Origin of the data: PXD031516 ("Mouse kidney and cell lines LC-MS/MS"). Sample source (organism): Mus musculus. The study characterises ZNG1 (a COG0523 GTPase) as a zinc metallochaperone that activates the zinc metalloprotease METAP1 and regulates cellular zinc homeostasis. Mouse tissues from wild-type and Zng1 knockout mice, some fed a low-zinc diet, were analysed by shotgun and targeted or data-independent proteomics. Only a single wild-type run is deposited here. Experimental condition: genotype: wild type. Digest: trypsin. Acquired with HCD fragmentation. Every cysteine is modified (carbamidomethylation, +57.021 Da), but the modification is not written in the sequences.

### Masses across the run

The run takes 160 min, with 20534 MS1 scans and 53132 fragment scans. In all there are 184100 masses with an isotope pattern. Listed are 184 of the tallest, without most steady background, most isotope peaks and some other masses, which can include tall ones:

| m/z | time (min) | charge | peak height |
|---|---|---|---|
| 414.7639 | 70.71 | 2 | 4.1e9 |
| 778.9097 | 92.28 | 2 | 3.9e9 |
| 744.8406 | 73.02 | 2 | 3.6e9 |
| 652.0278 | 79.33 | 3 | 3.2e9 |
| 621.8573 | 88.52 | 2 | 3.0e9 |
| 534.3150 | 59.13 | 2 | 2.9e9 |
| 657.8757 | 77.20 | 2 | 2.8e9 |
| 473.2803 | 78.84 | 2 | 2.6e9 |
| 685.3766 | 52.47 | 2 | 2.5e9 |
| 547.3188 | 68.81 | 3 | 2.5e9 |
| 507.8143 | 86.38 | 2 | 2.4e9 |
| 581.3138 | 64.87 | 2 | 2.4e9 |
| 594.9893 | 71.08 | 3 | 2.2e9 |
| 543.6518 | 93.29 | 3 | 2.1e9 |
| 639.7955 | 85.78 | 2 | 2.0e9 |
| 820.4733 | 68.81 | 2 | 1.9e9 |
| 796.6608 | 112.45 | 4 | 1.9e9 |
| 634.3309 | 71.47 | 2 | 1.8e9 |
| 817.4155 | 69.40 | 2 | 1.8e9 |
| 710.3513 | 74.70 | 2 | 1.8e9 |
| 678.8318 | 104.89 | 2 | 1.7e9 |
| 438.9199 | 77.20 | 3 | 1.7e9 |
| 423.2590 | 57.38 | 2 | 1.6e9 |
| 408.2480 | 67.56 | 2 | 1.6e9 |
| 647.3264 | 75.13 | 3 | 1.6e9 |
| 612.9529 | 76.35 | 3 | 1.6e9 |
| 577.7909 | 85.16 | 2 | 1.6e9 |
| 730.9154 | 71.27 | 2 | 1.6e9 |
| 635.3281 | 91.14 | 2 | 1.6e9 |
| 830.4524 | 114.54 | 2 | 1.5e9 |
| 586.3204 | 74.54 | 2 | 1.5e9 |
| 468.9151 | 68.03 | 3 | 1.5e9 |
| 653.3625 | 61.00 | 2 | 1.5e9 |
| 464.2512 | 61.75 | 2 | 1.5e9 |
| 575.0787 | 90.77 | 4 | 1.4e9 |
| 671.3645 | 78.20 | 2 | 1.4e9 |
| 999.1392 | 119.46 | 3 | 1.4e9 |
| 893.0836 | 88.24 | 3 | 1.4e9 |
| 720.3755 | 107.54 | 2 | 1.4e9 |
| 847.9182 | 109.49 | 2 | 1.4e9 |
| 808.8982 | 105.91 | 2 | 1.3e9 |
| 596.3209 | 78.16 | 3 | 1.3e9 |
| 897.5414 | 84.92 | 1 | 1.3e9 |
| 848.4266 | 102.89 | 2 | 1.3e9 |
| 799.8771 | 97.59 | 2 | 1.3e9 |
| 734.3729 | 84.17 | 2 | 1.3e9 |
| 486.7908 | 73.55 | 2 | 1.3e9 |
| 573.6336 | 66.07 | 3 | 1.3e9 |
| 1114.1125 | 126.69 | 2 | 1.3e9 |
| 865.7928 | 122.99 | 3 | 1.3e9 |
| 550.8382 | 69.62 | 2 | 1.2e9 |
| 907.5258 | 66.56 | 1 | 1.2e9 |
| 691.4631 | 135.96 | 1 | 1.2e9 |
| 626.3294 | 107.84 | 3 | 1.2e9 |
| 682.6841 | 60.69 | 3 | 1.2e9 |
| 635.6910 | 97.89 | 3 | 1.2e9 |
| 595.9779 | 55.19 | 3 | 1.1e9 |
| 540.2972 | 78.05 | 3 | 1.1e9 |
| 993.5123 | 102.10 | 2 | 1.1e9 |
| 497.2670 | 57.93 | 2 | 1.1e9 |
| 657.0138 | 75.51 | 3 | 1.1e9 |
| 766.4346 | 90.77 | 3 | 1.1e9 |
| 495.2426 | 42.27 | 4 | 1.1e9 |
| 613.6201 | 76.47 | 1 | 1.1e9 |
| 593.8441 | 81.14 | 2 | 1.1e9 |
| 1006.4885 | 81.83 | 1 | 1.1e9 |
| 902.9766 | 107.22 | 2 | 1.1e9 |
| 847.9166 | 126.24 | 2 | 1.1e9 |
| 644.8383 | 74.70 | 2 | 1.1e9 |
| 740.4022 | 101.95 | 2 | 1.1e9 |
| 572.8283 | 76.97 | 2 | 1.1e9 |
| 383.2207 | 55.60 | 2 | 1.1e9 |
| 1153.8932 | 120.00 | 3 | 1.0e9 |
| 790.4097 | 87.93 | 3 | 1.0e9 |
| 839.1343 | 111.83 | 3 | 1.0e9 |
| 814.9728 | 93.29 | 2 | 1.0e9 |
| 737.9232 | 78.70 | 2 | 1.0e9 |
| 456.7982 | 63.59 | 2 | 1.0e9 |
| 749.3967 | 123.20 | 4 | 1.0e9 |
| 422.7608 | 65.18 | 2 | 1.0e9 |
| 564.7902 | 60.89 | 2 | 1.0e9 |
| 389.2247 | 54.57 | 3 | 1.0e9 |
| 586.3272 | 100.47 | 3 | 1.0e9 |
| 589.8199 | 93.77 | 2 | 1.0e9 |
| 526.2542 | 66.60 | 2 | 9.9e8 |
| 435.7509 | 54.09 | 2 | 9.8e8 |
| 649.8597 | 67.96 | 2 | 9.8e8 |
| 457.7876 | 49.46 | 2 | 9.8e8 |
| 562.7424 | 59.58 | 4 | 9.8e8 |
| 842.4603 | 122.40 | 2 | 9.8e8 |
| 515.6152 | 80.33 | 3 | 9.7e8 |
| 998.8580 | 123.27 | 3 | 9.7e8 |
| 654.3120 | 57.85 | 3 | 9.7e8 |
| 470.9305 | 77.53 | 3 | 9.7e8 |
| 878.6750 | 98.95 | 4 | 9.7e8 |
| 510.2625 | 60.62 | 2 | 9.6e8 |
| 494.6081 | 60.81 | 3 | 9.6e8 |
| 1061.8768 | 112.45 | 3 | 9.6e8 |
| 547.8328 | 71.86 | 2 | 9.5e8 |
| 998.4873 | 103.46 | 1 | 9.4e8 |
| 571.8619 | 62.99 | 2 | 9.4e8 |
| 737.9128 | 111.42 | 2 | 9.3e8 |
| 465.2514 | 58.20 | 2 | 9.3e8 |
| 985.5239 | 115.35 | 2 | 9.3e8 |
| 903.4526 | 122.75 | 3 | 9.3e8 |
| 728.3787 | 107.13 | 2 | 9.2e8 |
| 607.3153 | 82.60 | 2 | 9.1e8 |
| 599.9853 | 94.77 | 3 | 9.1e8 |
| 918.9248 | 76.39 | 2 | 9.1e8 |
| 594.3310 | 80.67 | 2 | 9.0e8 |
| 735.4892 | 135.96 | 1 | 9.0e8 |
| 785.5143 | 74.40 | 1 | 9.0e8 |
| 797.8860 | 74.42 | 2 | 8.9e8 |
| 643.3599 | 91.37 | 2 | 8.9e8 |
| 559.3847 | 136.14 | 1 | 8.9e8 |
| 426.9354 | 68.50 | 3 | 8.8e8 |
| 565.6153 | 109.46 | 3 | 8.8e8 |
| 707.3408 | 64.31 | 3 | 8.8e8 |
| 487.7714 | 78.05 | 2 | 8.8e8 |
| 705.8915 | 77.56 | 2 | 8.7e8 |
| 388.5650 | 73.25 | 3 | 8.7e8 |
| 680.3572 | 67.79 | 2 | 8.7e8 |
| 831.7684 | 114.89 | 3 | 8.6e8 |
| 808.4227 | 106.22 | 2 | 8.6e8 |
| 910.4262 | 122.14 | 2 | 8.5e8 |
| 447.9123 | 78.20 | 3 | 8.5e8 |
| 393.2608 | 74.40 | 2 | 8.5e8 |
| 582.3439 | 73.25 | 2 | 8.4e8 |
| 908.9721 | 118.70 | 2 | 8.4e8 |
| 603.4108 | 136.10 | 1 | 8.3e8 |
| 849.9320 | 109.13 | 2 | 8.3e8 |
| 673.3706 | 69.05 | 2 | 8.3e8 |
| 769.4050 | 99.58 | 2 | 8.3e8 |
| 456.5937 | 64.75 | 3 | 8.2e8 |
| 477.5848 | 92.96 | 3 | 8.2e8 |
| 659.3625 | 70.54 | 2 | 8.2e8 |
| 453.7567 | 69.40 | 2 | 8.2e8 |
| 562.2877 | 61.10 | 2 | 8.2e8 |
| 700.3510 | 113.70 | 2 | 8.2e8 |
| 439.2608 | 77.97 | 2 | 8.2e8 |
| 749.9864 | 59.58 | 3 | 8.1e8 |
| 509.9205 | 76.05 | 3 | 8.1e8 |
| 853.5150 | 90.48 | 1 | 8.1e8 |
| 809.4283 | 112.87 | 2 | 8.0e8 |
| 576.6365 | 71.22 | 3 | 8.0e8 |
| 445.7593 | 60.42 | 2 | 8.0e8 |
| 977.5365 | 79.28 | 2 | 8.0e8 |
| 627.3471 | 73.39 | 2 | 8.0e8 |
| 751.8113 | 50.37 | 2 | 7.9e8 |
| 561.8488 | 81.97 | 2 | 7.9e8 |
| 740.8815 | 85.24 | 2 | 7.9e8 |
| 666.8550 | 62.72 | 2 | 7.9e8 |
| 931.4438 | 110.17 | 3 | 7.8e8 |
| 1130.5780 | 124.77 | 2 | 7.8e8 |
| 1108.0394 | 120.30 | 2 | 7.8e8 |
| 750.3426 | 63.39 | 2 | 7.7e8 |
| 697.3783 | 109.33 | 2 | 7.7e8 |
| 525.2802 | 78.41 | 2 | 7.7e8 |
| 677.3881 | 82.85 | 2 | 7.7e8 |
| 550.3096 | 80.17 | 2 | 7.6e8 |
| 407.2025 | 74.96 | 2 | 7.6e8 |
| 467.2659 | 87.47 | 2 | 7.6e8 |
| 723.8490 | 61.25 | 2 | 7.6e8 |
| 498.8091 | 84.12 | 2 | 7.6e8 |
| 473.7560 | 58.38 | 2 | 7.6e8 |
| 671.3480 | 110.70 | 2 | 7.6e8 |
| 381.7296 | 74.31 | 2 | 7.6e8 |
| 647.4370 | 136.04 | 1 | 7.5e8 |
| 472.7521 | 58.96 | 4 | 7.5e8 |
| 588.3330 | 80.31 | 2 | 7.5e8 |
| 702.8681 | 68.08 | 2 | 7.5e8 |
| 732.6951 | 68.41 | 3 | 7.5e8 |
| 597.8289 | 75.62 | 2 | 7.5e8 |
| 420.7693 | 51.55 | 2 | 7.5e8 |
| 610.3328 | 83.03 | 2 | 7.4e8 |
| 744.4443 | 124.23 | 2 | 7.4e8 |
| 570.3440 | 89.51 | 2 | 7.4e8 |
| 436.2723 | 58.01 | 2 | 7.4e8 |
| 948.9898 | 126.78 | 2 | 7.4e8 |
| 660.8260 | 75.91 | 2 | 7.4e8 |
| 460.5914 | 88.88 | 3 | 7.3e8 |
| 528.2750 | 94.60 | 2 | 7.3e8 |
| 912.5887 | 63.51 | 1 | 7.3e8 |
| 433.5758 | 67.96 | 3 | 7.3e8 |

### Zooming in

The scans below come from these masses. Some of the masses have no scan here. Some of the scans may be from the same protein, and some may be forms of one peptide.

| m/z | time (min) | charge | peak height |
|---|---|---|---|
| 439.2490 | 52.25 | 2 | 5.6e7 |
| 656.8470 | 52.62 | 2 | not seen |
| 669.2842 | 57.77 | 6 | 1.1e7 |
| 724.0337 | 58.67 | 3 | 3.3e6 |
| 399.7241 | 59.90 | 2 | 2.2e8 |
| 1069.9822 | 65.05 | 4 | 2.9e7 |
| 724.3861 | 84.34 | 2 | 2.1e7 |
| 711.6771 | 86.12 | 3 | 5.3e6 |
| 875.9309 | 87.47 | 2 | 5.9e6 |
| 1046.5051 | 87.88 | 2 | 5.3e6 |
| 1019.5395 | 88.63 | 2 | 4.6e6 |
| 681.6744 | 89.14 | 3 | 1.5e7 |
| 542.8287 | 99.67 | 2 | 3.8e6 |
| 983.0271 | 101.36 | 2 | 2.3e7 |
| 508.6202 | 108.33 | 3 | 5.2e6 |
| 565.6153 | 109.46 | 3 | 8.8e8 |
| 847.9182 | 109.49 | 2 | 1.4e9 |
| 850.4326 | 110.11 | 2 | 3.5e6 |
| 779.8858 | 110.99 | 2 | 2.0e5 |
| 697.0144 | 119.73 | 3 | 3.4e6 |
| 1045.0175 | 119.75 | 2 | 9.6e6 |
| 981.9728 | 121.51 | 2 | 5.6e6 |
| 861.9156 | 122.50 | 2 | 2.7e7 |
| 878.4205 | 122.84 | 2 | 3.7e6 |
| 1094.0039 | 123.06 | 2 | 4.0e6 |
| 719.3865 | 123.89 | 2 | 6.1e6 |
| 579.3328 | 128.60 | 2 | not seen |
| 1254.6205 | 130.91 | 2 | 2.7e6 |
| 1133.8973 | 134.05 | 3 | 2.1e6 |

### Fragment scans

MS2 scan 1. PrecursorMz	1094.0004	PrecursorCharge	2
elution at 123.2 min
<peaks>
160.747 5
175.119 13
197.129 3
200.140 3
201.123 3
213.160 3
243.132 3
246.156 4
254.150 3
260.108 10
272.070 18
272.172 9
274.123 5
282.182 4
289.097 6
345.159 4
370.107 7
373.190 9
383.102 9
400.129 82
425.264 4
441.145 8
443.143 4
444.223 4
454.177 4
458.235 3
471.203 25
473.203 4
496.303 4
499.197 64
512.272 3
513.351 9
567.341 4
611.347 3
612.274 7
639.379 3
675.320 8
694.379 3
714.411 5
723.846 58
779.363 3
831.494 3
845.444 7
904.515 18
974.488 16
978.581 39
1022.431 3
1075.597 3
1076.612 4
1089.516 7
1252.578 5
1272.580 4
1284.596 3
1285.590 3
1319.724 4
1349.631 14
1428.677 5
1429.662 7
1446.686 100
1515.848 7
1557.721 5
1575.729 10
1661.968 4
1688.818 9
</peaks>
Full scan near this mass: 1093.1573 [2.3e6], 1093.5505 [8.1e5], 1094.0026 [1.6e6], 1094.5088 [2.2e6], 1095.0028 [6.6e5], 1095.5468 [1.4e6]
Marked peaks: 175.119 (y1), 425.264 (y3), 496.303 (y4), 567.341 (y5), 714.411 (y6), 845.444 (y7), 974.488 (y8), 1089.516 (y9), 1252.578 (y10), 1349.631 (y11), 675.320 (y11 2+), 1446.686 (y12), 723.846 (y12 2+), 1575.729 (y13), 1688.818 (y14), 289.097 (b2), 400.129 (b3), 499.197 (b4), 1428.677 (y12-H2O), 1429.662 (y12-NH3), 1557.721 (y13-H2O), 779.363 (y13-H2O 2+), 272.070 (b2-NH3), 383.102 (b3-NH3), 471.203 (a4), 213.160 (internal-VL), 243.132 (internal-LE), 473.203 (internal-PPYD)
Putative peptide: CQQ(-nh3)VLEPPYDEMFAAHLR, likely, 65%; else CQ(-nh3)QVLEPPYDEMFAAHLR, long shot, 10%
The peaks do not settle the modification site.
Source protein: PCI domain-containing protein 2 (Pcid2, Q8BFV2), if the peptide is right

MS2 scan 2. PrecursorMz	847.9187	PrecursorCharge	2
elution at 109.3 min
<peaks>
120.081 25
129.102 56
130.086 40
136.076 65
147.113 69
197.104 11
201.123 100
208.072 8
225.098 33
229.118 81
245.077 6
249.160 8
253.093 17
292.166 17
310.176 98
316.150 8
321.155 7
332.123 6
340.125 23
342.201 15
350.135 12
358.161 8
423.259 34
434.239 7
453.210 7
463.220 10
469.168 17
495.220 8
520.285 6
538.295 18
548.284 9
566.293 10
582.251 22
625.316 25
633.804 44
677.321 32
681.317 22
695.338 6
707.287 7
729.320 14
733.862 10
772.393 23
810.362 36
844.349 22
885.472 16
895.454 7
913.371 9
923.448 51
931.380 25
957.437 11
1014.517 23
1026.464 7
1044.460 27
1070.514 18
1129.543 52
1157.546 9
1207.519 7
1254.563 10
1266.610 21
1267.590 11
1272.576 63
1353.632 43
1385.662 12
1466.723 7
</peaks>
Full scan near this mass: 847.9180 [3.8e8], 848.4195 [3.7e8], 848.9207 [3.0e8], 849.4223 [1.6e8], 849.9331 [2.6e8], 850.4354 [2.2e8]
Marked peaks: 147.113 (y1), 310.176 (y2), 423.259 (y3), 625.316 (y5), 772.393 (y6), 885.472 (y7), 1014.517 (y8), 1129.543 (y9), 1266.610 (y10), 633.804 (y10 2+), 1353.632 (y11), 677.321 (y11 2+), 1466.723 (y12), 733.862 (y12 2+), 229.118 (b2), 342.201 (b3), 566.293 (b5), 681.317 (b6), 810.362 (b7), 923.448 (b8), 1070.514 (b9), 1157.546 (b10), 1272.576 (b11), 1385.662 (b12), 129.102 (y1-H2O), 130.086 (y1-NH3), 292.166 (y2-H2O), 548.284 (b5-H2O), 1254.563 (b11-H2O), 201.123 (a2), 538.295 (a5), 895.454 (a8), 197.104 (internal-SH-CO), 225.098 (internal-SH), 245.077 (internal-DE), 253.093 (internal-HD), 316.150 (internal-SDI), 332.123 (internal-FSD-H2O), 340.125 (internal-SHD), 350.135 (internal-FSD), 358.161 (internal-DEL), 453.210 (internal-ISHD), 463.220 (internal-LFSD), 469.168 (internal-SHDE), 495.220 (internal-HDEL), 120.081 (imm(F)), 136.076 (imm(Y))
Putative peptide: DLISHDELFSDIYK, near certain, 99%
Source protein: Translationally-controlled tumor protein (Tpt1, P63028)

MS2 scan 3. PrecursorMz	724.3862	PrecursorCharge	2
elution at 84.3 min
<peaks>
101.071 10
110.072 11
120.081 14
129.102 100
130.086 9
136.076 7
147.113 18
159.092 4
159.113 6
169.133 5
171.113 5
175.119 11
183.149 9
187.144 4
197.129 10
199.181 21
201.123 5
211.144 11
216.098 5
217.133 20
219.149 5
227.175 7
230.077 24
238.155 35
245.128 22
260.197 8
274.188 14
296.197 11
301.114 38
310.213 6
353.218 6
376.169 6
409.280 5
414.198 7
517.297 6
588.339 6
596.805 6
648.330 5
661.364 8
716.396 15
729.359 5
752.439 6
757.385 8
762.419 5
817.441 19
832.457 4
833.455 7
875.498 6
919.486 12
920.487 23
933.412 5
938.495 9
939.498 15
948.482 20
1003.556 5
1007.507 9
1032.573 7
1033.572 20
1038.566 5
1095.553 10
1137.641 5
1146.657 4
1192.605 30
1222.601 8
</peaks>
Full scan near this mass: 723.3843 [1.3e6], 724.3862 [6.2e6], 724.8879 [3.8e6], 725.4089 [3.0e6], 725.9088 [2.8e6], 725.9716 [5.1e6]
Marked peaks: 147.113 (y1), 260.197 (y2), 517.297 (y4), 588.339 (y5), 716.396 (y7), 817.441 (y8), 948.482 (y9), 1095.553 (y10), 1192.605 (y11), 596.805 (y11 2+), 353.218 (b3), 129.102 (y1-H2O), 130.086 (y1-NH3), 238.155 (b2-H2O), 376.169 (internal-PFM), 101.071 (imm(Q)), 120.081 (imm(F))
Putative peptide: (fo)-VKPFMTGAAEQIK, very likely, 85%
Source protein: Translationally-controlled tumor protein (Tpt1, P63028)

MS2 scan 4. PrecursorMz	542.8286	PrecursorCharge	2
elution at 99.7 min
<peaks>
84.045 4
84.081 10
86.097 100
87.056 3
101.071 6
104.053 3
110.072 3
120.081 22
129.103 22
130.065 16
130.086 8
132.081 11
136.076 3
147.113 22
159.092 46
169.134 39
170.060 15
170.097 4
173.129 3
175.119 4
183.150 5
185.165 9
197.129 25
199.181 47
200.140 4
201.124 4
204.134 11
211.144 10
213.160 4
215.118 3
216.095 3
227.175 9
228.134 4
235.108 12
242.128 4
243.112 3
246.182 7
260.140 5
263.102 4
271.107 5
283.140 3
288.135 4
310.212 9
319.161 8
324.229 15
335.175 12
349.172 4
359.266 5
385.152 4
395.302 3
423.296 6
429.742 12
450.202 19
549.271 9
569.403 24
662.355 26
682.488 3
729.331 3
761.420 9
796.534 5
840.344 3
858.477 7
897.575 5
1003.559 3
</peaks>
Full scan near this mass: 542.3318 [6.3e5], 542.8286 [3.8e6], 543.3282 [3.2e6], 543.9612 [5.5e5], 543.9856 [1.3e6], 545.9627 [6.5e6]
Marked peaks: 175.119 (y1), 197.129 (b2), 310.212 (b3), 423.296 (b4), 169.134 (a2), 395.302 (a4), 324.229 (internal-PLI), 86.097 (imm(L/I)), 87.056 (imm(N)), 104.053 (imm(M))
Putative peptide: VPLILNM(ox)IR, very likely, 90%
Source protein: Mediator of RNA polymerase II transcription subunit 1 (Med1, Q925J9)

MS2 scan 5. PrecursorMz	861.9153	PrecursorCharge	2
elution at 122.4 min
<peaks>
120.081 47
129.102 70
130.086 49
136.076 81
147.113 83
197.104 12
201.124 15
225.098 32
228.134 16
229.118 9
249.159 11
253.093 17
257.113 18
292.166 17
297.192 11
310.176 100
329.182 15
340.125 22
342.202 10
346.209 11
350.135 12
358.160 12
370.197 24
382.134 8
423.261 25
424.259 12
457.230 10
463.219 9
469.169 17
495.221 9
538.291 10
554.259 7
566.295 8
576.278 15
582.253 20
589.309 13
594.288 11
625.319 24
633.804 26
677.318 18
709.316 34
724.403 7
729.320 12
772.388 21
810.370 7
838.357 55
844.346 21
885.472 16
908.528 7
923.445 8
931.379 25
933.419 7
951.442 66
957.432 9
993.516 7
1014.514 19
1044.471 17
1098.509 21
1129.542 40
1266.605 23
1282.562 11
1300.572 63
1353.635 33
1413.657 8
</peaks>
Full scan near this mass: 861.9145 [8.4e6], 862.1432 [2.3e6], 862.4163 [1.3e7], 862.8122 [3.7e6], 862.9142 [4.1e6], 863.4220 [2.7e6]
Relative to scan 2, the neutral mass is about 27.99 Da heavier. Shared peaks include scan 2's y6, y7, y8, y9, y10, y10 2+, y11 and y11 2+. Moved by the same mass: scan 2's b2 to 257.113, b3 to 370.197, b5 to 594.288, b6 to 709.316, b7 to 838.357.
Marked peaks: 147.113 (y1), 310.176 (y2), 423.261 (y3), 538.291 (y4), 625.319 (y5), 772.388 (y6), 885.472 (y7), 1014.514 (y8), 1129.542 (y9), 1266.605 (y10), 633.804 (y10 2+), 1353.635 (y11), 677.318 (y11 2+), 257.113 (b2), 370.197 (b3), 457.230 (b4), 594.288 (b5), 709.316 (b6), 838.357 (b7), 951.442 (b8), 1098.509 (b9), 1300.572 (b11), 1413.657 (b12), 129.102 (y1-H2O), 130.086 (y1-NH3), 292.166 (y2-H2O), 576.278 (b5-H2O), 1282.562 (b11-H2O), 229.118 (a2), 342.202 (a3), 566.295 (a5), 923.445 (a8), 197.104 (internal-SH-CO), 201.124 (internal-IS), 225.098 (internal-SH), 253.093 (internal-HD), 340.125 (internal-SHD), 350.135 (internal-FSD), 358.160 (internal-DEL), 382.134 (internal-HDE), 463.219 (internal-LFSD), 469.169 (internal-SHDE), 495.221 (internal-HDEL), 120.081 (imm(F)), 136.076 (imm(Y))
Putative peptide: (fo)-DLISHDELFSDIYK, very likely, 85%
Source protein: Translationally-controlled tumor protein (Tpt1, P63028)

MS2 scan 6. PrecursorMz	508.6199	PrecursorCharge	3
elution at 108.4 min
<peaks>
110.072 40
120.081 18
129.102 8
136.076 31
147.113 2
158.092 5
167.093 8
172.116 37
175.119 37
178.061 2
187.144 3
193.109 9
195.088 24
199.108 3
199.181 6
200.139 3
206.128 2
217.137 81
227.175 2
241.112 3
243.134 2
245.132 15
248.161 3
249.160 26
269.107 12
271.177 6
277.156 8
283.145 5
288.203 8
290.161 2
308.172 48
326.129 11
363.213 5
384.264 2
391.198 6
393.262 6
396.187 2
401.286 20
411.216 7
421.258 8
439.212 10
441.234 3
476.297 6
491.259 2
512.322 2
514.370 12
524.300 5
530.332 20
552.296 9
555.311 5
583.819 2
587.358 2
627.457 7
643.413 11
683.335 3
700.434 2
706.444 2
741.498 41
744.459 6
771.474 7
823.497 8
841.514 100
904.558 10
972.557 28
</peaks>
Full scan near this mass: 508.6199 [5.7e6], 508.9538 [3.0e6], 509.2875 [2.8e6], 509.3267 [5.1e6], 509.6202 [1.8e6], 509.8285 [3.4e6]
Marked peaks: 175.119 (y1), 288.203 (y2), 401.286 (y3), 530.332 (y4), 643.413 (y5), 744.459 (y6), 841.514 (y7), 421.258 (y7 2+), 972.557 (y8), 555.311 (y9 2+), 583.819 (y10 2+), 245.132 (b2), 552.296 (b5), 683.335 (b6), 158.092 (y1-NH3), 271.177 (y2-NH3), 384.264 (y3-NH3), 512.322 (y4-H2O), 823.497 (y7-H2O), 217.137 (a2), 524.300 (a5), 167.093 (internal-GH-CO), 195.088 (internal-GH), 199.108 (internal-PT), 199.181 (internal-LL-CO), 227.175 (internal-LL), 241.112 (internal-HM-CO), 243.134 (internal-IE), 269.107 (internal-HM), 308.172 (internal-LGH), 326.129 (internal-GHM), 439.212 (internal-LGHM), 441.234 (internal-PTIE), 110.072 (imm(H))
Putative peptide: MLLGHMPTIELLR, near certain, 99%
Source protein: PCI domain-containing protein 2 (Pcid2, Q8BFV2)
Apparently also in the isolation window: LYNLLLLR (2+, m/z 509.33): 277.156 (b2), 391.198 (b3), 514.370 (y4), 627.457 (y5), 741.498 (y6), 904.558 (y7)

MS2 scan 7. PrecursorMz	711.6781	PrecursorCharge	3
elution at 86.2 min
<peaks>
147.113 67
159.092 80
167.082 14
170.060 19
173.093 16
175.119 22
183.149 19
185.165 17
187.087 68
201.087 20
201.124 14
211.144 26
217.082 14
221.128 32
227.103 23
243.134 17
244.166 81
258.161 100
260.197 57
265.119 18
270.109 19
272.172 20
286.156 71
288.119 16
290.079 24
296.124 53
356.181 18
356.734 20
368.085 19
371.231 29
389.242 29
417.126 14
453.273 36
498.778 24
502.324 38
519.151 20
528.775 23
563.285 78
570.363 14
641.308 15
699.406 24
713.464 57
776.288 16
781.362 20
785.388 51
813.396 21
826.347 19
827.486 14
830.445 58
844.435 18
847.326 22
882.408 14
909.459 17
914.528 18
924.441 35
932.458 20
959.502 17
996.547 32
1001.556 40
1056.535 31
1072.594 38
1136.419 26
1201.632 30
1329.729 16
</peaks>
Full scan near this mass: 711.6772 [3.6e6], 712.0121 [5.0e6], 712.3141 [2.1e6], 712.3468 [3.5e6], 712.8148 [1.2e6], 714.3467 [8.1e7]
Marked peaks: 147.113 (y1), 260.197 (y2), 389.242 (y3), 502.324 (y4), 356.734 (y6 2+), 827.486 (y7), 914.528 (y8), 1001.556 (y9), 1072.594 (y10), 1201.632 (y11), 1329.729 (y12), 844.435 (y15 2+), 563.285 (y15 3+), 924.441 (y16 2+), 286.156 (b2), 371.231 (y3-H2O), 258.161 (a2), 270.109 (internal-EAS-H2O), 288.119 (internal-EAS), 453.273 (internal-PLLE), 519.151 (internal-CEND), 159.092 (imm(W))
Putative peptide: VWCENDKEASSDPLLELK, near certain, 99%
Source protein: WD repeat-containing protein 74 (Wdr74, Q8VCG3)

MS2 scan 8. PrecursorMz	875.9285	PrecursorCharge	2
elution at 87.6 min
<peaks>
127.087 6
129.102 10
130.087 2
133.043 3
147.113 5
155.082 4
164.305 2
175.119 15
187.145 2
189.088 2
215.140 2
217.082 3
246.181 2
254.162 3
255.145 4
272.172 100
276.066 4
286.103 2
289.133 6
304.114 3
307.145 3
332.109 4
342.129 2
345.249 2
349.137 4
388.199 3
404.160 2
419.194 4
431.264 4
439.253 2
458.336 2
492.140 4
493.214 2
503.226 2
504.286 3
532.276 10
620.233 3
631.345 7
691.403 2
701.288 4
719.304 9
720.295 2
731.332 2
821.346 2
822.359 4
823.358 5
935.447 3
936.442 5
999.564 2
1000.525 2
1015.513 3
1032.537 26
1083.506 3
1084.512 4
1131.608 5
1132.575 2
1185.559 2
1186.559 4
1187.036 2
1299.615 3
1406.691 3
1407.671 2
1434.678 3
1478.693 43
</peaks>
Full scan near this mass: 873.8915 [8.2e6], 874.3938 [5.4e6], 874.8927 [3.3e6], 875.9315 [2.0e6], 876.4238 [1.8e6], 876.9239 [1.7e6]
Marked peaks: 147.113 (y1), 431.264 (y4), 1032.537 (y9), 1131.608 (y10), 217.082 (b2), 332.109 (b3), 492.140 (b4), 620.233 (b5), 719.304 (b6), 129.102 (y1-H2O), 130.087 (y1-NH3), 1015.513 (y9-NH3), 701.288 (b6-H2O), 189.088 (a2), 304.114 (a3), 133.043 (imm(C(cam)))
Putative peptide: SEDCKVPEDLFNGLK, very likely, 90%
Source protein: Tetratricopeptide repeat protein 1 (Ttc1, Q91Z38)

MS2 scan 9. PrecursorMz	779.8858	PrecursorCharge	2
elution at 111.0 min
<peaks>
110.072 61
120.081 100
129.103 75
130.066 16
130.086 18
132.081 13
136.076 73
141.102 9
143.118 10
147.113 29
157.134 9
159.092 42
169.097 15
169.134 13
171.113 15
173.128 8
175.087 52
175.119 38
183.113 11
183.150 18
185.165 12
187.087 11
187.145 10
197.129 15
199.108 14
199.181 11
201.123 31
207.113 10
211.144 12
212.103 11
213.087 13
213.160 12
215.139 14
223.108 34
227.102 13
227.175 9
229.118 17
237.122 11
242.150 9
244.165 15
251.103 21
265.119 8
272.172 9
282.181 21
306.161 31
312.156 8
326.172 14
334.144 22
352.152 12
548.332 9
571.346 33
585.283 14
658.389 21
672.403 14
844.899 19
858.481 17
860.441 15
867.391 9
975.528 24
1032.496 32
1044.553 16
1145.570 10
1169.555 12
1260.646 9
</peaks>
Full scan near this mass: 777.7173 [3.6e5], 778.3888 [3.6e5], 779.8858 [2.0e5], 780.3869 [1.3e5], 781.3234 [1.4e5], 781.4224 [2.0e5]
Marked peaks: 147.113 (y1), 571.346 (y5), 672.403 (y6), 858.481 (y7), 1044.553 (y8), 251.103 (b2), 352.152 (b3), 129.103 (y1-H2O), 130.086 (y1-NH3), 334.144 (b3-H2O), 223.108 (a2), 326.172 (internal-PEV), 136.076 (imm(Y)), 159.092 (imm(W))
Putative peptide: SYTYWWTPEVVK, near certain, 99%
Source protein: Polyphosphoinositide phosphatase (Fig4, Q91WF7)

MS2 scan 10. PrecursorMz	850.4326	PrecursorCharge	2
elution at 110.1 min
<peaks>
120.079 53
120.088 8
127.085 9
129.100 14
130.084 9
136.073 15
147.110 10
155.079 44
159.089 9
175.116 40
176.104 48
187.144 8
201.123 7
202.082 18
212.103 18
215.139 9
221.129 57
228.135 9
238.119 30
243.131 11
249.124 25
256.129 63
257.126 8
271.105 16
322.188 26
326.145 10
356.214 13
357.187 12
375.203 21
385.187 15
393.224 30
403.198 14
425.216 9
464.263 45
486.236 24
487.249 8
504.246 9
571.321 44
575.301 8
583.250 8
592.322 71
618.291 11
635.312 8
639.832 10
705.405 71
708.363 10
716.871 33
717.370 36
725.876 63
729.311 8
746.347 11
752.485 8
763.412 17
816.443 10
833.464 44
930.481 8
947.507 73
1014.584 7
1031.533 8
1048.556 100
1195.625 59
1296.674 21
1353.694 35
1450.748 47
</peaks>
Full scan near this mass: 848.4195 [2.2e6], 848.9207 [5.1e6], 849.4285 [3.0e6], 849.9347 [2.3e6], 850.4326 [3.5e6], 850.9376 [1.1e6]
Marked peaks: nothing assigned
Putative peptide: no confident match

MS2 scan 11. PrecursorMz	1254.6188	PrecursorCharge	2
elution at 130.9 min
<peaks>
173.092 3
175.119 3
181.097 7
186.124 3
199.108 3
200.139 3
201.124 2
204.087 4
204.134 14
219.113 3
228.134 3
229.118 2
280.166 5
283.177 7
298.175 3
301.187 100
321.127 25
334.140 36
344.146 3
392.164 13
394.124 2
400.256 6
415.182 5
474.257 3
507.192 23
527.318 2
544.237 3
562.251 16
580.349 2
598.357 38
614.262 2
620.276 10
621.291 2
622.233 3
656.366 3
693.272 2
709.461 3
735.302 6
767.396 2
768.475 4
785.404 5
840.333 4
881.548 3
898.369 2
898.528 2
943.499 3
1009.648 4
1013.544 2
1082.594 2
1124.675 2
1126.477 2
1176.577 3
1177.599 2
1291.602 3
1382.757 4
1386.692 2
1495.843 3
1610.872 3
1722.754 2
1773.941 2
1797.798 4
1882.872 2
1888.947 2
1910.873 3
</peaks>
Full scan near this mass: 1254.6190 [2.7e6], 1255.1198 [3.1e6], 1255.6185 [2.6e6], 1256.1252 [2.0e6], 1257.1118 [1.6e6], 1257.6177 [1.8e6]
Marked peaks: 204.134 (y2), 301.187 (y3), 400.256 (y4), 598.357 (y6), 881.548 (y9), 1009.648 (y10), 1124.675 (y11), 1382.757 (y13), 1495.843 (y14), 1610.872 (y15), 1773.941 (y16), 1888.947 (y17), 321.127 (b2), 392.164 (b3), 507.192 (b4), 620.276 (b5), 735.302 (b6), 898.369 (b7), 1126.477 (b9), 1797.798 (b15), 1910.873 (b16), 186.124 (y2-H2O), 283.177 (y3-H2O), 580.349 (y6-H2O), 1722.754 (b14-H2O), 1882.872 (a16), 181.097 (internal-PT-H2O), 199.108 (internal-PT), 201.124 (internal-TV), 219.113 (internal-FA), 229.118 (internal-DL), 280.166 (internal-PTV-H2O), 298.175 (internal-PTV), 334.140 (internal-FAD), 344.146 (internal-DLD), 394.124 (internal-DYD), 415.182 (internal-ADLD)
Putative peptide: (ac)-MFADLDYDIEEDKLGIPTVPGK, near certain, 99%
Source protein: Galectin (Gm49486, E9QAC6)

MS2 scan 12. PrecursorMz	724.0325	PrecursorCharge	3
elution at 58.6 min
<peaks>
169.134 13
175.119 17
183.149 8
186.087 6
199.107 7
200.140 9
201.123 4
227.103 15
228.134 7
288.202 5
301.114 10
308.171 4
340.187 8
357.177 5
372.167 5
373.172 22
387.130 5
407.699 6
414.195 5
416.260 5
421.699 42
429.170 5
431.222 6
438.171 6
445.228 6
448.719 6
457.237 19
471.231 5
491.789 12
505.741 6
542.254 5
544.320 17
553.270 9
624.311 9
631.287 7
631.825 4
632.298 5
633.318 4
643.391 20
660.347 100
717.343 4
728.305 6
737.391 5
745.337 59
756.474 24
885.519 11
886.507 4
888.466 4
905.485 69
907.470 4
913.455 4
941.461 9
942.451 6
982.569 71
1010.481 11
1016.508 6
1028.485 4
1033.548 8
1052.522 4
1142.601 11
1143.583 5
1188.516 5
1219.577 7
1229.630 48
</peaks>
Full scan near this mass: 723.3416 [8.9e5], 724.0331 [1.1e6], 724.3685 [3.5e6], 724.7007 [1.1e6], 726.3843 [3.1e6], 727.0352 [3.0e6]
Marked peaks: 175.119 (y1), 288.202 (y2), 416.260 (y3), 544.320 (y4), 643.391 (y5), 756.474 (y6), 885.519 (y7), 982.569 (y8), 491.789 (y8 2+), 1142.601 (y9), 1229.630 (y10), 308.171 (b3), 445.228 (b4), 631.287 (b6), 745.337 (b7), 373.172 (b7 2+), 421.699 (b8 2+), 941.461 (b9), 471.231 (b9 2+), 1028.485 (b10), 1188.516 (b11), 728.305 (b7-NH3), 1010.481 (b10-H2O), 505.741 (b10-H2O 2+), 717.343 (a7), 199.107 (internal-PE-CO), 200.140 (internal-VQ-CO), 227.103 (internal-PE), 228.134 (internal-VQ), 301.114 (internal-GEN), 340.187 (internal-PEL), 387.130 (internal-CPE), 438.171 (internal-HGEN)
Putative peptide: VAHHGENPVSCPELVQQLR, near certain, 99%
Source protein: Mediator of RNA polymerase II transcription subunit 1 (Med1, Q925J9)

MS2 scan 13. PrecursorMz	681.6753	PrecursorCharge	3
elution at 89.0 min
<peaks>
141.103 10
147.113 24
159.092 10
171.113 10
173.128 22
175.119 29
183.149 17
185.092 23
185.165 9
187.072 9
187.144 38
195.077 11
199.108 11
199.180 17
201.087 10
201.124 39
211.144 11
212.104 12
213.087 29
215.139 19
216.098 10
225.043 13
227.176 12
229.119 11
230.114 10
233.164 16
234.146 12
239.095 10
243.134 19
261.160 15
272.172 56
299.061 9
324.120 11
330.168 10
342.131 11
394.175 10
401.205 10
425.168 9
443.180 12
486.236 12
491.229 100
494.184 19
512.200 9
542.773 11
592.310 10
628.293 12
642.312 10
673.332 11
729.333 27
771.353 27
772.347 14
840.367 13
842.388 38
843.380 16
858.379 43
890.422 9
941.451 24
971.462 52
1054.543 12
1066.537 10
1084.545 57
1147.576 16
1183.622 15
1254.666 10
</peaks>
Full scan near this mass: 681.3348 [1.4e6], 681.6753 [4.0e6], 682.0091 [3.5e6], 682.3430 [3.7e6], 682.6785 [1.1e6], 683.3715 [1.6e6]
Marked peaks: 147.113 (y1), 234.146 (y2), 394.175 (y3), 491.229 (y4), 628.293 (y5), 729.333 (y6), 858.379 (y7), 971.462 (y8), 486.236 (y8 2+), 1084.545 (y9), 542.773 (y9 2+), 1183.622 (y10), 592.310 (y10 2+), 1254.666 (y11), 230.114 (b2), 840.367 (y7-H2O), 1066.537 (y9-H2O), 212.104 (b2-H2O), 213.087 (b2-NH3), 342.131 (b3-NH3), 443.180 (b4-NH3), 642.312 (b6-H2O), 771.353 (b7-H2O), 772.347 (b7-NH3), 842.388 (b8-H2O), 843.380 (b8-NH3), 941.451 (b9-H2O), 1054.543 (b10-H2O), 171.113 (internal-AV), 173.128 (internal-SL-CO), 199.180 (internal-LL-CO), 201.087 (internal-EA), 201.124 (internal-SL), 215.139 (internal-LE-CO), 227.176 (internal-LL), 243.134 (internal-LE), 330.168 (internal-SLE), 401.205 (internal-SLEA)
Putative peptide: QTETSLEAVLLETHPCSK, near certain, 99%
Source protein: Proteasome assembly chaperone 1 (Psmg1, Q9JK23)

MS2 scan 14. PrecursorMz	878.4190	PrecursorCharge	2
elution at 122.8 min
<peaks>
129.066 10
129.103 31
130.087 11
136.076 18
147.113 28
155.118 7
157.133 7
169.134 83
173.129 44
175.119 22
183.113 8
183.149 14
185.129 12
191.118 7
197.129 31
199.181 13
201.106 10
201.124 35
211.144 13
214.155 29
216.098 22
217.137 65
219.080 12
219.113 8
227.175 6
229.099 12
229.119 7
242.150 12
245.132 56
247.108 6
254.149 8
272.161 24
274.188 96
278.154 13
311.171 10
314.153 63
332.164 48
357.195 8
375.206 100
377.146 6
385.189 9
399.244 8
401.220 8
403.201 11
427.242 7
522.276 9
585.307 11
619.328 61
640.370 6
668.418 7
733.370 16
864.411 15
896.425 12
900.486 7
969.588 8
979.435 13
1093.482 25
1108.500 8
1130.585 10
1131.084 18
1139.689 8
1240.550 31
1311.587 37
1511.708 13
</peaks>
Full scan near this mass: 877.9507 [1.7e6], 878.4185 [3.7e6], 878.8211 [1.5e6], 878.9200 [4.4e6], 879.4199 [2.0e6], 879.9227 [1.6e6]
Marked peaks: 147.113 (y1), 278.154 (y2), 375.206 (y3), 522.276 (y4), 619.328 (y5), 733.370 (y6), 864.411 (y7), 979.435 (y8), 1093.482 (y9), 1240.550 (y10), 1311.587 (y11), 1511.708 (y13), 245.132 (b2), 332.164 (b3), 129.103 (y1-H2O), 130.087 (y1-NH3), 357.195 (y3-H2O), 314.153 (b3-H2O), 427.242 (b4-H2O), 217.137 (a2), 157.133 (internal-IA-CO), 173.129 (internal-SI-CO), 183.113 (internal-SI-H2O), 185.129 (internal-IA), 191.118 (internal-AF-CO), 201.106 (internal-PM-CO), 201.124 (internal-SI), 219.080 (internal-MS), 219.113 (internal-AF), 229.099 (internal-PM), 254.149 (internal-SIA-H2O), 272.161 (internal-SIA), 377.146 (internal-FND), 403.201 (internal-MSIA)
Putative peptide: LMSIAFNDMNPFPMK, near certain, 99%
Source protein: TBC1 domain family member 2A (Tbc1d2, B1AVH7)

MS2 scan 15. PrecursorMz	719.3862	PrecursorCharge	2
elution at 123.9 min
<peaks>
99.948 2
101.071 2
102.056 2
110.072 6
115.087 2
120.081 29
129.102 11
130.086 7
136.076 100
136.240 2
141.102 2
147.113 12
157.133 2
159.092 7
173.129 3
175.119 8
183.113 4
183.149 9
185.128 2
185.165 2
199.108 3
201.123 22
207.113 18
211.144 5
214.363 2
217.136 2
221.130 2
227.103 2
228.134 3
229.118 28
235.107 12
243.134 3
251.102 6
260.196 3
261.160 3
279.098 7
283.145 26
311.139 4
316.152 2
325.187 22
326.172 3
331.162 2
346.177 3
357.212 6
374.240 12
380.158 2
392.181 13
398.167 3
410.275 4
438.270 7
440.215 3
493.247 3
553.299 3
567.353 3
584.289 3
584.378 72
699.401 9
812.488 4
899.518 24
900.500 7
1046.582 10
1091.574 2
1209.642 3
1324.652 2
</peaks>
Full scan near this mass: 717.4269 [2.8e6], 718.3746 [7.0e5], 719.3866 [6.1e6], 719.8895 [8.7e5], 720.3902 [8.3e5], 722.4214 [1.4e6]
Marked peaks: 147.113 (y1), 260.196 (y2), 374.240 (y3), 584.378 (y5), 699.401 (y6), 812.488 (y7), 899.518 (y8), 1046.582 (y9), 1209.642 (y10), 229.118 (b2), 392.181 (b3), 129.102 (y1-H2O), 130.086 (y1-NH3), 357.212 (y3-NH3), 567.353 (y5-NH3), 201.123 (a2), 183.149 (internal-PL-CO), 207.113 (internal-FS-CO), 211.144 (internal-PL), 228.134 (internal-LN), 235.107 (internal-FS), 251.102 (internal-DY-CO), 279.098 (internal-DY), 283.145 (internal-YF-CO), 311.139 (internal-YF), 316.152 (internal-SLD), 325.187 (internal-PLN), 326.172 (internal-LDP), 380.158 (internal-YFS-H2O), 398.167 (internal-YFS), 438.270 (internal-PLNI), 440.215 (internal-DPLN), 120.081 (imm(F)), 136.076 (imm(Y))
Putative peptide: IDYFSLDPLNIK, near certain, 99%
Source protein: EH domain-binding protein 1-like protein 1 (Ehbp1l1, Q99MS7)

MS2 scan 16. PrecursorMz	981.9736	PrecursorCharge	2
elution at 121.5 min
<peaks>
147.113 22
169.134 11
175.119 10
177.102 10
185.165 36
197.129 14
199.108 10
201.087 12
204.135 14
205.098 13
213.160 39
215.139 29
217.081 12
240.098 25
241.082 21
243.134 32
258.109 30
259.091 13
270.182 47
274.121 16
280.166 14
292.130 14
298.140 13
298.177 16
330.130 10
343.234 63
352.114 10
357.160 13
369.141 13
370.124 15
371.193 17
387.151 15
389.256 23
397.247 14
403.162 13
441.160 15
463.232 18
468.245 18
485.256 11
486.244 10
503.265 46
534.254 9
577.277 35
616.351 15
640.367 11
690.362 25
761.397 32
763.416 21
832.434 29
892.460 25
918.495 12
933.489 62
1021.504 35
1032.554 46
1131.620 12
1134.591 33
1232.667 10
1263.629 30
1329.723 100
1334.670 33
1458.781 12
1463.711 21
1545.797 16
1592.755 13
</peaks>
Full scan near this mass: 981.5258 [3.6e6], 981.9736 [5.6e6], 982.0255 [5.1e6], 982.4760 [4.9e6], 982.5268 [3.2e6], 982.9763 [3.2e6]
Marked peaks: 147.113 (y1), 343.234 (y3), 503.265 (y4), 616.351 (y5), 763.416 (y6), 892.460 (y7), 1021.504 (y8), 1134.591 (y9), 1263.629 (y10), 1334.670 (y11), 1463.711 (y12), 1592.755 (y13), 243.134 (b2), 371.193 (b3), 485.256 (y4-H2O), 215.139 (a2), 330.130 (internal-EEA), 357.160 (internal-CPV), 369.141 (internal-EQE-H2O), 387.151 (internal-EQE)
Putative peptide: LEQEEAELEEFLCPVK, near certain, 99%
Source protein: TBC1 domain family member 2A (Tbc1d2, B1AVH7)
Apparently also in the isolation window: VLGFSEPTVVTAALNCVGK (2+, m/z 981.53): 204.135 (y2), 213.160 (b2), 270.182 (b3), 463.232 (y4), 577.277 (y5), 690.362 (y6), 761.397 (y7), 832.434 (y8), 933.489 (y9), 1032.554 (y10), 1131.620 (y11), 1232.667 (y12), 1329.723 (y13), 1545.797 (y15)

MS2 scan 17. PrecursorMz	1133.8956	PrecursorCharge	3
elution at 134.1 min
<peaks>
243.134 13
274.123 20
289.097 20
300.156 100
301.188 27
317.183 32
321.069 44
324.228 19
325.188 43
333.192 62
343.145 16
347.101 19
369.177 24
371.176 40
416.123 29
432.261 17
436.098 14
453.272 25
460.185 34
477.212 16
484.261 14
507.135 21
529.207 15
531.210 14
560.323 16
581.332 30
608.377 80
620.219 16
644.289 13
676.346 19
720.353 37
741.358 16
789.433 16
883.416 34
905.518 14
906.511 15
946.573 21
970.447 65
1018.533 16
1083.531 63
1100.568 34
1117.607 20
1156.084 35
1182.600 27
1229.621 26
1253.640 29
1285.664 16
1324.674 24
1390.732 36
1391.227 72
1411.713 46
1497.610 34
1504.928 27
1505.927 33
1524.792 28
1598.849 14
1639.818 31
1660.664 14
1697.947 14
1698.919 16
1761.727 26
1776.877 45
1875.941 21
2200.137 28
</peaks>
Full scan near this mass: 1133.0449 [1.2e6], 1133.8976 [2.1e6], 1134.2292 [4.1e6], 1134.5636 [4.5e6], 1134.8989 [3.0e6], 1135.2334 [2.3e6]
Marked peaks: 333.192 (y2), 432.261 (y3), 560.323 (y4), 720.353 (y5), 883.416 (y6), 970.447 (y7), 1083.531 (y8), 1182.600 (y9), 1253.640 (y10), 1324.674 (y11), 1411.713 (y12), 1524.792 (y13), 1639.818 (y14), 1776.877 (y15), 1875.941 (y16), 2200.137 (y19), 1100.568 (y19 2+), 1285.664 (y22 2+), 1390.732 (y24 2+), 300.156 (b3), 460.185 (b4), 620.219 (b5), 477.212 (y7-NH3 2+), 1156.084 (y20-NH3 2+), 243.134 (internal-LE), 274.123 (internal-LC), 289.097 (internal-CQ), 321.069 (internal-CC), 324.228 (internal-PLL), 325.188 (internal-PNI), 371.176 (internal-CPL), 453.272 (internal-PLLE), 484.261 (internal-CPLL), 531.210 (internal-LCCP), 581.332 (internal-PLLEQ), 676.346 (internal-PNIVHD), 1391.227 (y24 2+ M+1)
Putative peptide: DALCCPLLEQPNIVHDLSAAVLSYCQVWK, near certain, 99%
Source protein: Proteasome assembly chaperone 1 (Psmg1, Q9JK23)

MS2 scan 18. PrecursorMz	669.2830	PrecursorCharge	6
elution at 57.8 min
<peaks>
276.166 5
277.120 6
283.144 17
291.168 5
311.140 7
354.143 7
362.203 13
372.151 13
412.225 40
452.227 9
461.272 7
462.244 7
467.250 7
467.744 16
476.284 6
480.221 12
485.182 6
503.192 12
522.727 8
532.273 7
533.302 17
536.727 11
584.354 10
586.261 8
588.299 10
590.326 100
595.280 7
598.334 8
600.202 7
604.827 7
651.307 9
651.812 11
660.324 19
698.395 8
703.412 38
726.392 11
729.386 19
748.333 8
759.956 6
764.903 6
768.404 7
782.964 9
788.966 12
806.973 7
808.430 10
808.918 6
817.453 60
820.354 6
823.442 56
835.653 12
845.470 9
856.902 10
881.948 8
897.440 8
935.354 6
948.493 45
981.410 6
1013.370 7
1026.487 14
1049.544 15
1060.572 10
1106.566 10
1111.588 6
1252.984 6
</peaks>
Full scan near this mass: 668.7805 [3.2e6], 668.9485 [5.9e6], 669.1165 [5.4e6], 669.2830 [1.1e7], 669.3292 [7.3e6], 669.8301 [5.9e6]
Marked peaks: 291.168 (y3), 362.203 (y4), 461.272 (y5), 598.334 (y6), 726.392 (y8), 823.442 (y9), 412.225 (y9 2+), 480.221 (b5), 820.354 (b8), 536.727 (b10 2+), 586.261 (b11 2+), 759.956 (b19 3+), 788.966 (b20 3+), 467.250 (y10-H2O 2+), 467.744 (y10-NH3 2+), 856.902 (y17-H2O 2+), 1252.984 (b22-H2O 2+), 452.227 (a5), 462.244 (internal-PGAHV)
Putative peptide: AAEAHPQDDHVEEECFHDCSASFEEEQPGAHVAGSK isolated at M+3, very likely, 90%
Source protein: Tetratricopeptide repeat protein 1 (Ttc1, Q91Z38)

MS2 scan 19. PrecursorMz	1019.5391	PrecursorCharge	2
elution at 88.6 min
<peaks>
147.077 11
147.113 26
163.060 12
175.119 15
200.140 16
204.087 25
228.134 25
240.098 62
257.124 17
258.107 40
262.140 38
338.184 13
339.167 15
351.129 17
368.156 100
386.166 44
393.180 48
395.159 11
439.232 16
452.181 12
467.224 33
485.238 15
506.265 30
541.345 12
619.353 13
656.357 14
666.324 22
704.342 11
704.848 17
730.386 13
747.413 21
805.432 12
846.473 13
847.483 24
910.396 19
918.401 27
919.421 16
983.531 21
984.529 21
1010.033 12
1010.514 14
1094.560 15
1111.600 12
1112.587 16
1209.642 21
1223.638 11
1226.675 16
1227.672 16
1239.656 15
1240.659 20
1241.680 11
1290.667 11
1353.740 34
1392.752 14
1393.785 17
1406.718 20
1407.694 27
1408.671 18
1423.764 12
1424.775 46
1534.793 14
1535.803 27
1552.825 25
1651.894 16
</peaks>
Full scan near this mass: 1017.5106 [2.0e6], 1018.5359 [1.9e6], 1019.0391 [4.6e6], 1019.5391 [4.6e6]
Marked peaks: 147.113 (y1), 262.140 (y2), 393.180 (y3), 506.265 (y4), 619.353 (y5), 747.413 (y6), 846.473 (y7), 983.531 (y8), 1111.600 (y9), 1239.656 (y10), 1423.764 (y12), 258.107 (b2), 386.166 (b3), 485.238 (b4), 730.386 (y6-NH3), 1094.560 (y9-NH3), 1406.718 (y12-NH3), 1534.793 (y13-NH3), 240.098 (b2-H2O), 368.156 (b3-H2O), 467.224 (b4-H2O), 666.324 (b6-H2O), 1010.033 (prec-NH3 2+), 200.140 (internal-QV-CO), 228.134 (internal-QV), 257.124 (internal-QQ), 847.483 (y7 M+1), 984.529 (y8 M+1), 1240.659 (y10 M+1), 1424.775 (y12 M+1), 1535.803 (y13-NH3 M+1)
Putative peptide: EQQVQALQQHVQLLMDK isolated at M+2, very likely, 85%; else EQQVQALQ(deam)QHVQLLMDK isolated at M+1, long shot, 10%
Deamidation and a 13C precursor both add about 1 Da.
Source protein: TBC1 domain family member 2A (Tbc1d2, B1AVH7)

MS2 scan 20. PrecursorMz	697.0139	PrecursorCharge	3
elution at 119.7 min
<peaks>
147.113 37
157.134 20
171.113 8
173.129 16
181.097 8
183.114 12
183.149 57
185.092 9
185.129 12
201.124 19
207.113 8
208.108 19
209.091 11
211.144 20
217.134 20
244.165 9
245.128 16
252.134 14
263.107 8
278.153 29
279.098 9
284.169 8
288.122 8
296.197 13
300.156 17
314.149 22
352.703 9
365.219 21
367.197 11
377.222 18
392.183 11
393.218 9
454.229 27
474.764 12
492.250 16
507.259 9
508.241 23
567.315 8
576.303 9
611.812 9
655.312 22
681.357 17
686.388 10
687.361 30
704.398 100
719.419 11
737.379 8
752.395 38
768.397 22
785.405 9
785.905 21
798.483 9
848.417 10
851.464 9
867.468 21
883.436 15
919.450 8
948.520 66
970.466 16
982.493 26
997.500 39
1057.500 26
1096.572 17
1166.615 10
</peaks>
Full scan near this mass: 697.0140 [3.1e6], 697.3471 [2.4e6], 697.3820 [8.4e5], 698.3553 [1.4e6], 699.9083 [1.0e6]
Marked peaks: 147.113 (y1), 367.197 (y3), 454.229 (y4), 567.315 (y5), 681.357 (y6), 752.395 (y7), 883.436 (y8), 970.466 (y9), 1057.500 (y10), 201.124 (b2), 848.417 (b8), 919.450 (b9), 183.114 (b2-H2O), 296.197 (b3-H2O), 173.129 (a2), 300.156 (internal-DAL)
Putative peptide: VTIAQGYDALSSMANISGYK, near certain, 99%
Source protein: NAD(P) transhydrogenase, mitochondrial (Nnt, Q61941)

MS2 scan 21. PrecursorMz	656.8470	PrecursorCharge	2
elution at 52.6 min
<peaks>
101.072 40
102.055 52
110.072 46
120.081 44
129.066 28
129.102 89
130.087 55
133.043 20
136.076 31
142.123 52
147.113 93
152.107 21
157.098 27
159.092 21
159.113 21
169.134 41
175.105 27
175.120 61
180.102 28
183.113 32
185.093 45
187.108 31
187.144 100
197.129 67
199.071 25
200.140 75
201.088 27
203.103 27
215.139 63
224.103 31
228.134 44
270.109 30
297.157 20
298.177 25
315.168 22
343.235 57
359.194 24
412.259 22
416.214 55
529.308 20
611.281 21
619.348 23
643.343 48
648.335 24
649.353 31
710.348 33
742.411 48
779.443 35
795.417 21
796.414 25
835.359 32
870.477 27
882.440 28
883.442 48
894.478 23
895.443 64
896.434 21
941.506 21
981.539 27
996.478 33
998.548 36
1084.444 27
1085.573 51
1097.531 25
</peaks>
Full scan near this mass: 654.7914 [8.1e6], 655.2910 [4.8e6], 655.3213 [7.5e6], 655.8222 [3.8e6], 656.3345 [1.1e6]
Marked peaks: 147.113 (y1), 359.194 (y3), 416.214 (y4), 529.308 (y5), 643.343 (y6), 742.411 (y7), 870.477 (y8), 941.506 (y9), 1085.573 (y11), 129.066 (b2), 228.134 (b3), 315.168 (b4), 129.102 (y1-H2O), 130.087 (y1-NH3), 297.157 (b4-H2O), 101.072 (a2), 200.140 (a3), 648.335 (prec-NH3 2+), 270.109 (internal-GPD)
Putative peptide: AGVSGAQVNLGPDK, near certain, 99%
Source protein: RILP-like protein 2 (Rilpl2, Q99LE1)

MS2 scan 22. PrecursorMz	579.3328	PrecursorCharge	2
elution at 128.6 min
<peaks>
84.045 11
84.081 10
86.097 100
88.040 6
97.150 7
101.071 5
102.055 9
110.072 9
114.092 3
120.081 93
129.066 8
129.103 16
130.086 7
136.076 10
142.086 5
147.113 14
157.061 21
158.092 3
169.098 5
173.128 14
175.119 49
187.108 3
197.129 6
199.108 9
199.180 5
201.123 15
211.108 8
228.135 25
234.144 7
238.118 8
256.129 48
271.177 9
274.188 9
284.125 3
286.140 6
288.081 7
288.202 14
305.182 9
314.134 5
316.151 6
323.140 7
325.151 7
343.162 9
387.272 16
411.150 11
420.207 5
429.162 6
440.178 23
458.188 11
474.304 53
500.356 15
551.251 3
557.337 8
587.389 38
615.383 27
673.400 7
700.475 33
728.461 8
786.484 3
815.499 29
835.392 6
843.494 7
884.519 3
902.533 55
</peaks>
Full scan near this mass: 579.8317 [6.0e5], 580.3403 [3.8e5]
Marked peaks: 175.119 (y1), 274.188 (y2), 387.272 (y3), 615.383 (y5), 728.461 (y6), 843.494 (y7), 228.135 (b2), 158.092 (y1-NH3), 211.108 (b2-NH3), 316.151 (internal-LSD), 86.097 (imm(L/I)), 88.040 (imm(D))
Putative peptide: NLSDLIDLVR, very likely, 95%
Source protein: a variant or close relative of F-actin-capping protein subunit beta (Capzb, P47757)

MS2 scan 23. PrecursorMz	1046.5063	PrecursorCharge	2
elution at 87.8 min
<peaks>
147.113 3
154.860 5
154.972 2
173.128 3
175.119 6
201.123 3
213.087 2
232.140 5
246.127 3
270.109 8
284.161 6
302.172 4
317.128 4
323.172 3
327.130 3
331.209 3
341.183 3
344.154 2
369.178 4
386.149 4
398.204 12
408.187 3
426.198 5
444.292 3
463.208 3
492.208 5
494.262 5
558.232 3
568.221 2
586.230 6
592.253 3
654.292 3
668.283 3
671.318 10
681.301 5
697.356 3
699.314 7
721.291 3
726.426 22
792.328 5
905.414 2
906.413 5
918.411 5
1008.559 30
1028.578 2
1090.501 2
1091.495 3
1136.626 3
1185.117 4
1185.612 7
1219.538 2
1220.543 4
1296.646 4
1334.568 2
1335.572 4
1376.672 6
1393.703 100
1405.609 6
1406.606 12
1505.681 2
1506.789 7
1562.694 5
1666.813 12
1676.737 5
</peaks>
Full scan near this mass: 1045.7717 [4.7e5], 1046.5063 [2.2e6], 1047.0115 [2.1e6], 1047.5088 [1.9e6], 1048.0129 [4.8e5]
Marked peaks: 175.119 (y1), 232.140 (y2), 331.209 (y3), 444.292 (y4), 726.426 (y7), 1008.559 (y10), 1136.626 (y11), 1296.646 (y12), 1393.703 (y13), 697.356 (y13 2+), 1506.789 (y14), 1666.813 (y15), 270.109 (b3), 327.130 (b4), 426.198 (b5), 586.230 (b6), 699.314 (b7), 1376.672 (y13-NH3), 408.187 (b5-H2O), 568.221 (b6-H2O), 681.301 (b7-H2O), 398.204 (a5), 558.232 (a6), 671.318 (a7), 213.087 (internal-PD), 317.128 (internal-GVC), 369.178 (internal-PDGV), 386.149 (internal-PCQ), 668.283 (internal-PCQPGQ)
Putative peptide: GPDGVCIPCQPGQPGQLVGR, near certain, 99%
Source protein: Long-chain fatty acid transport protein 4 (Slc27a4, Q91VE0)

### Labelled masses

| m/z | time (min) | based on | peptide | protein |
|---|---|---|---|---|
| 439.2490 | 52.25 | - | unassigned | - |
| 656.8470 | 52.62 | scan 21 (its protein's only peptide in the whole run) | AGVSGAQVNLGPDK | Rilpl2 (rests on one peptide) |
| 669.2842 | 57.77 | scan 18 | AAEAHPQDDHVEEECFHDCSASFEEEQPGAHVAGSK isolated at M+3 | Ttc1 |
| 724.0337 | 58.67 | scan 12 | VAHHGENPVSCPELVQQLR | Med1 |
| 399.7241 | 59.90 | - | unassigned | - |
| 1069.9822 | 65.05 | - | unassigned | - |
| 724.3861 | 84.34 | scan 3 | (fo)-VKPFMTGAAEQIK | Tpt1 |
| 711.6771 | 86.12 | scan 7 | VWCENDKEASSDPLLELK | Wdr74 |
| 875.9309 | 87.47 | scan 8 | SEDCKVPEDLFNGLK | Ttc1 |
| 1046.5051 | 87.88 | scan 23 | GPDGVCIPCQPGQPGQLVGR | Slc27a4 |
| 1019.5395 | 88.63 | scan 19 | EQQVQALQQHVQLLMDK isolated at M+2 | Tbc1d2 |
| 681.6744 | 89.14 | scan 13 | QTETSLEAVLLETHPCSK | Psmg1 |
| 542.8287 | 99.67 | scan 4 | VPLILNM(ox)IR | Med1 |
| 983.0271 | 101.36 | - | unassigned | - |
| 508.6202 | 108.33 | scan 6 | MLLGHMPTIELLR | Pcid2 |
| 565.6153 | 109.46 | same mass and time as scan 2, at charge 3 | DLISHDELFSDIYK | Tpt1 |
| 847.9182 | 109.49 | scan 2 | DLISHDELFSDIYK | Tpt1 |
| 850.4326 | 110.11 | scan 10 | unassigned | - |
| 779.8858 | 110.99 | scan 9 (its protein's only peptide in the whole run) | SYTYWWTPEVVK | Fig4 (rests on one peptide) |
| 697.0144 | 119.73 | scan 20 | VTIAQGYDALSSMANISGYK | Nnt |
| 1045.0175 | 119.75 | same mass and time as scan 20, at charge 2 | VTIAQGYDALSSMANISGYK | Nnt |
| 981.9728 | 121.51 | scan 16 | LEQEEAELEEFLCPVK | Tbc1d2 |
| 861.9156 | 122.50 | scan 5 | (fo)-DLISHDELFSDIYK | Tpt1 |
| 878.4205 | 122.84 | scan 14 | LMSIAFNDMNPFPMK | Tbc1d2 |
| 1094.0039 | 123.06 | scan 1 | CQQ(-nh3)VLEPPYDEMFAAHLR (uncertain) | Pcid2, if the peptide is right |
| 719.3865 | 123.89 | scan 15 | IDYFSLDPLNIK | Ehbp1l1 |
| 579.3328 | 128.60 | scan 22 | NLSDLIDLVR | a variant or close relative of Capzb |
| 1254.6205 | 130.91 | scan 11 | (ac)-MFADLDYDIEEDKLGIPTVPGK | Galectin (E9QAC6) |
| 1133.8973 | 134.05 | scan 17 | DALCCPLLEQPNIVHDLSAAVLSYCQVWK | Psmg1 |

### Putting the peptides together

- Scans 2, 3 and 5: 2 peptides of Translationally-controlled tumor protein (Tpt1, P63028). These scans cover residues 6-19 and 111-123 of its 172 residues.
- Scans 4 and 12: 2 peptides of Mediator of RNA polymerase II transcription subunit 1 (Med1, Q925J9). These scans cover residues 125-143 and 404-412 of its 1575 residues.
- Scans 8 and 18: 2 peptides of Tetratricopeptide repeat protein 1 (Ttc1, Q91Z38). These scans cover residues 5-19 and 48-83 of its 292 residues.
- Scans 13 and 17: 2 peptides of Proteasome assembly chaperone 1 (Psmg1, Q9JK23). These scans cover residues 54-71 and 200-228 of its 289 residues.
- Scans 14, 16 and 19: 3 peptides of TBC1 domain family member 2A (Tbc1d2, B1AVH7). These scans cover residues 169-184, 397-413 and 856-870 of its 922 residues.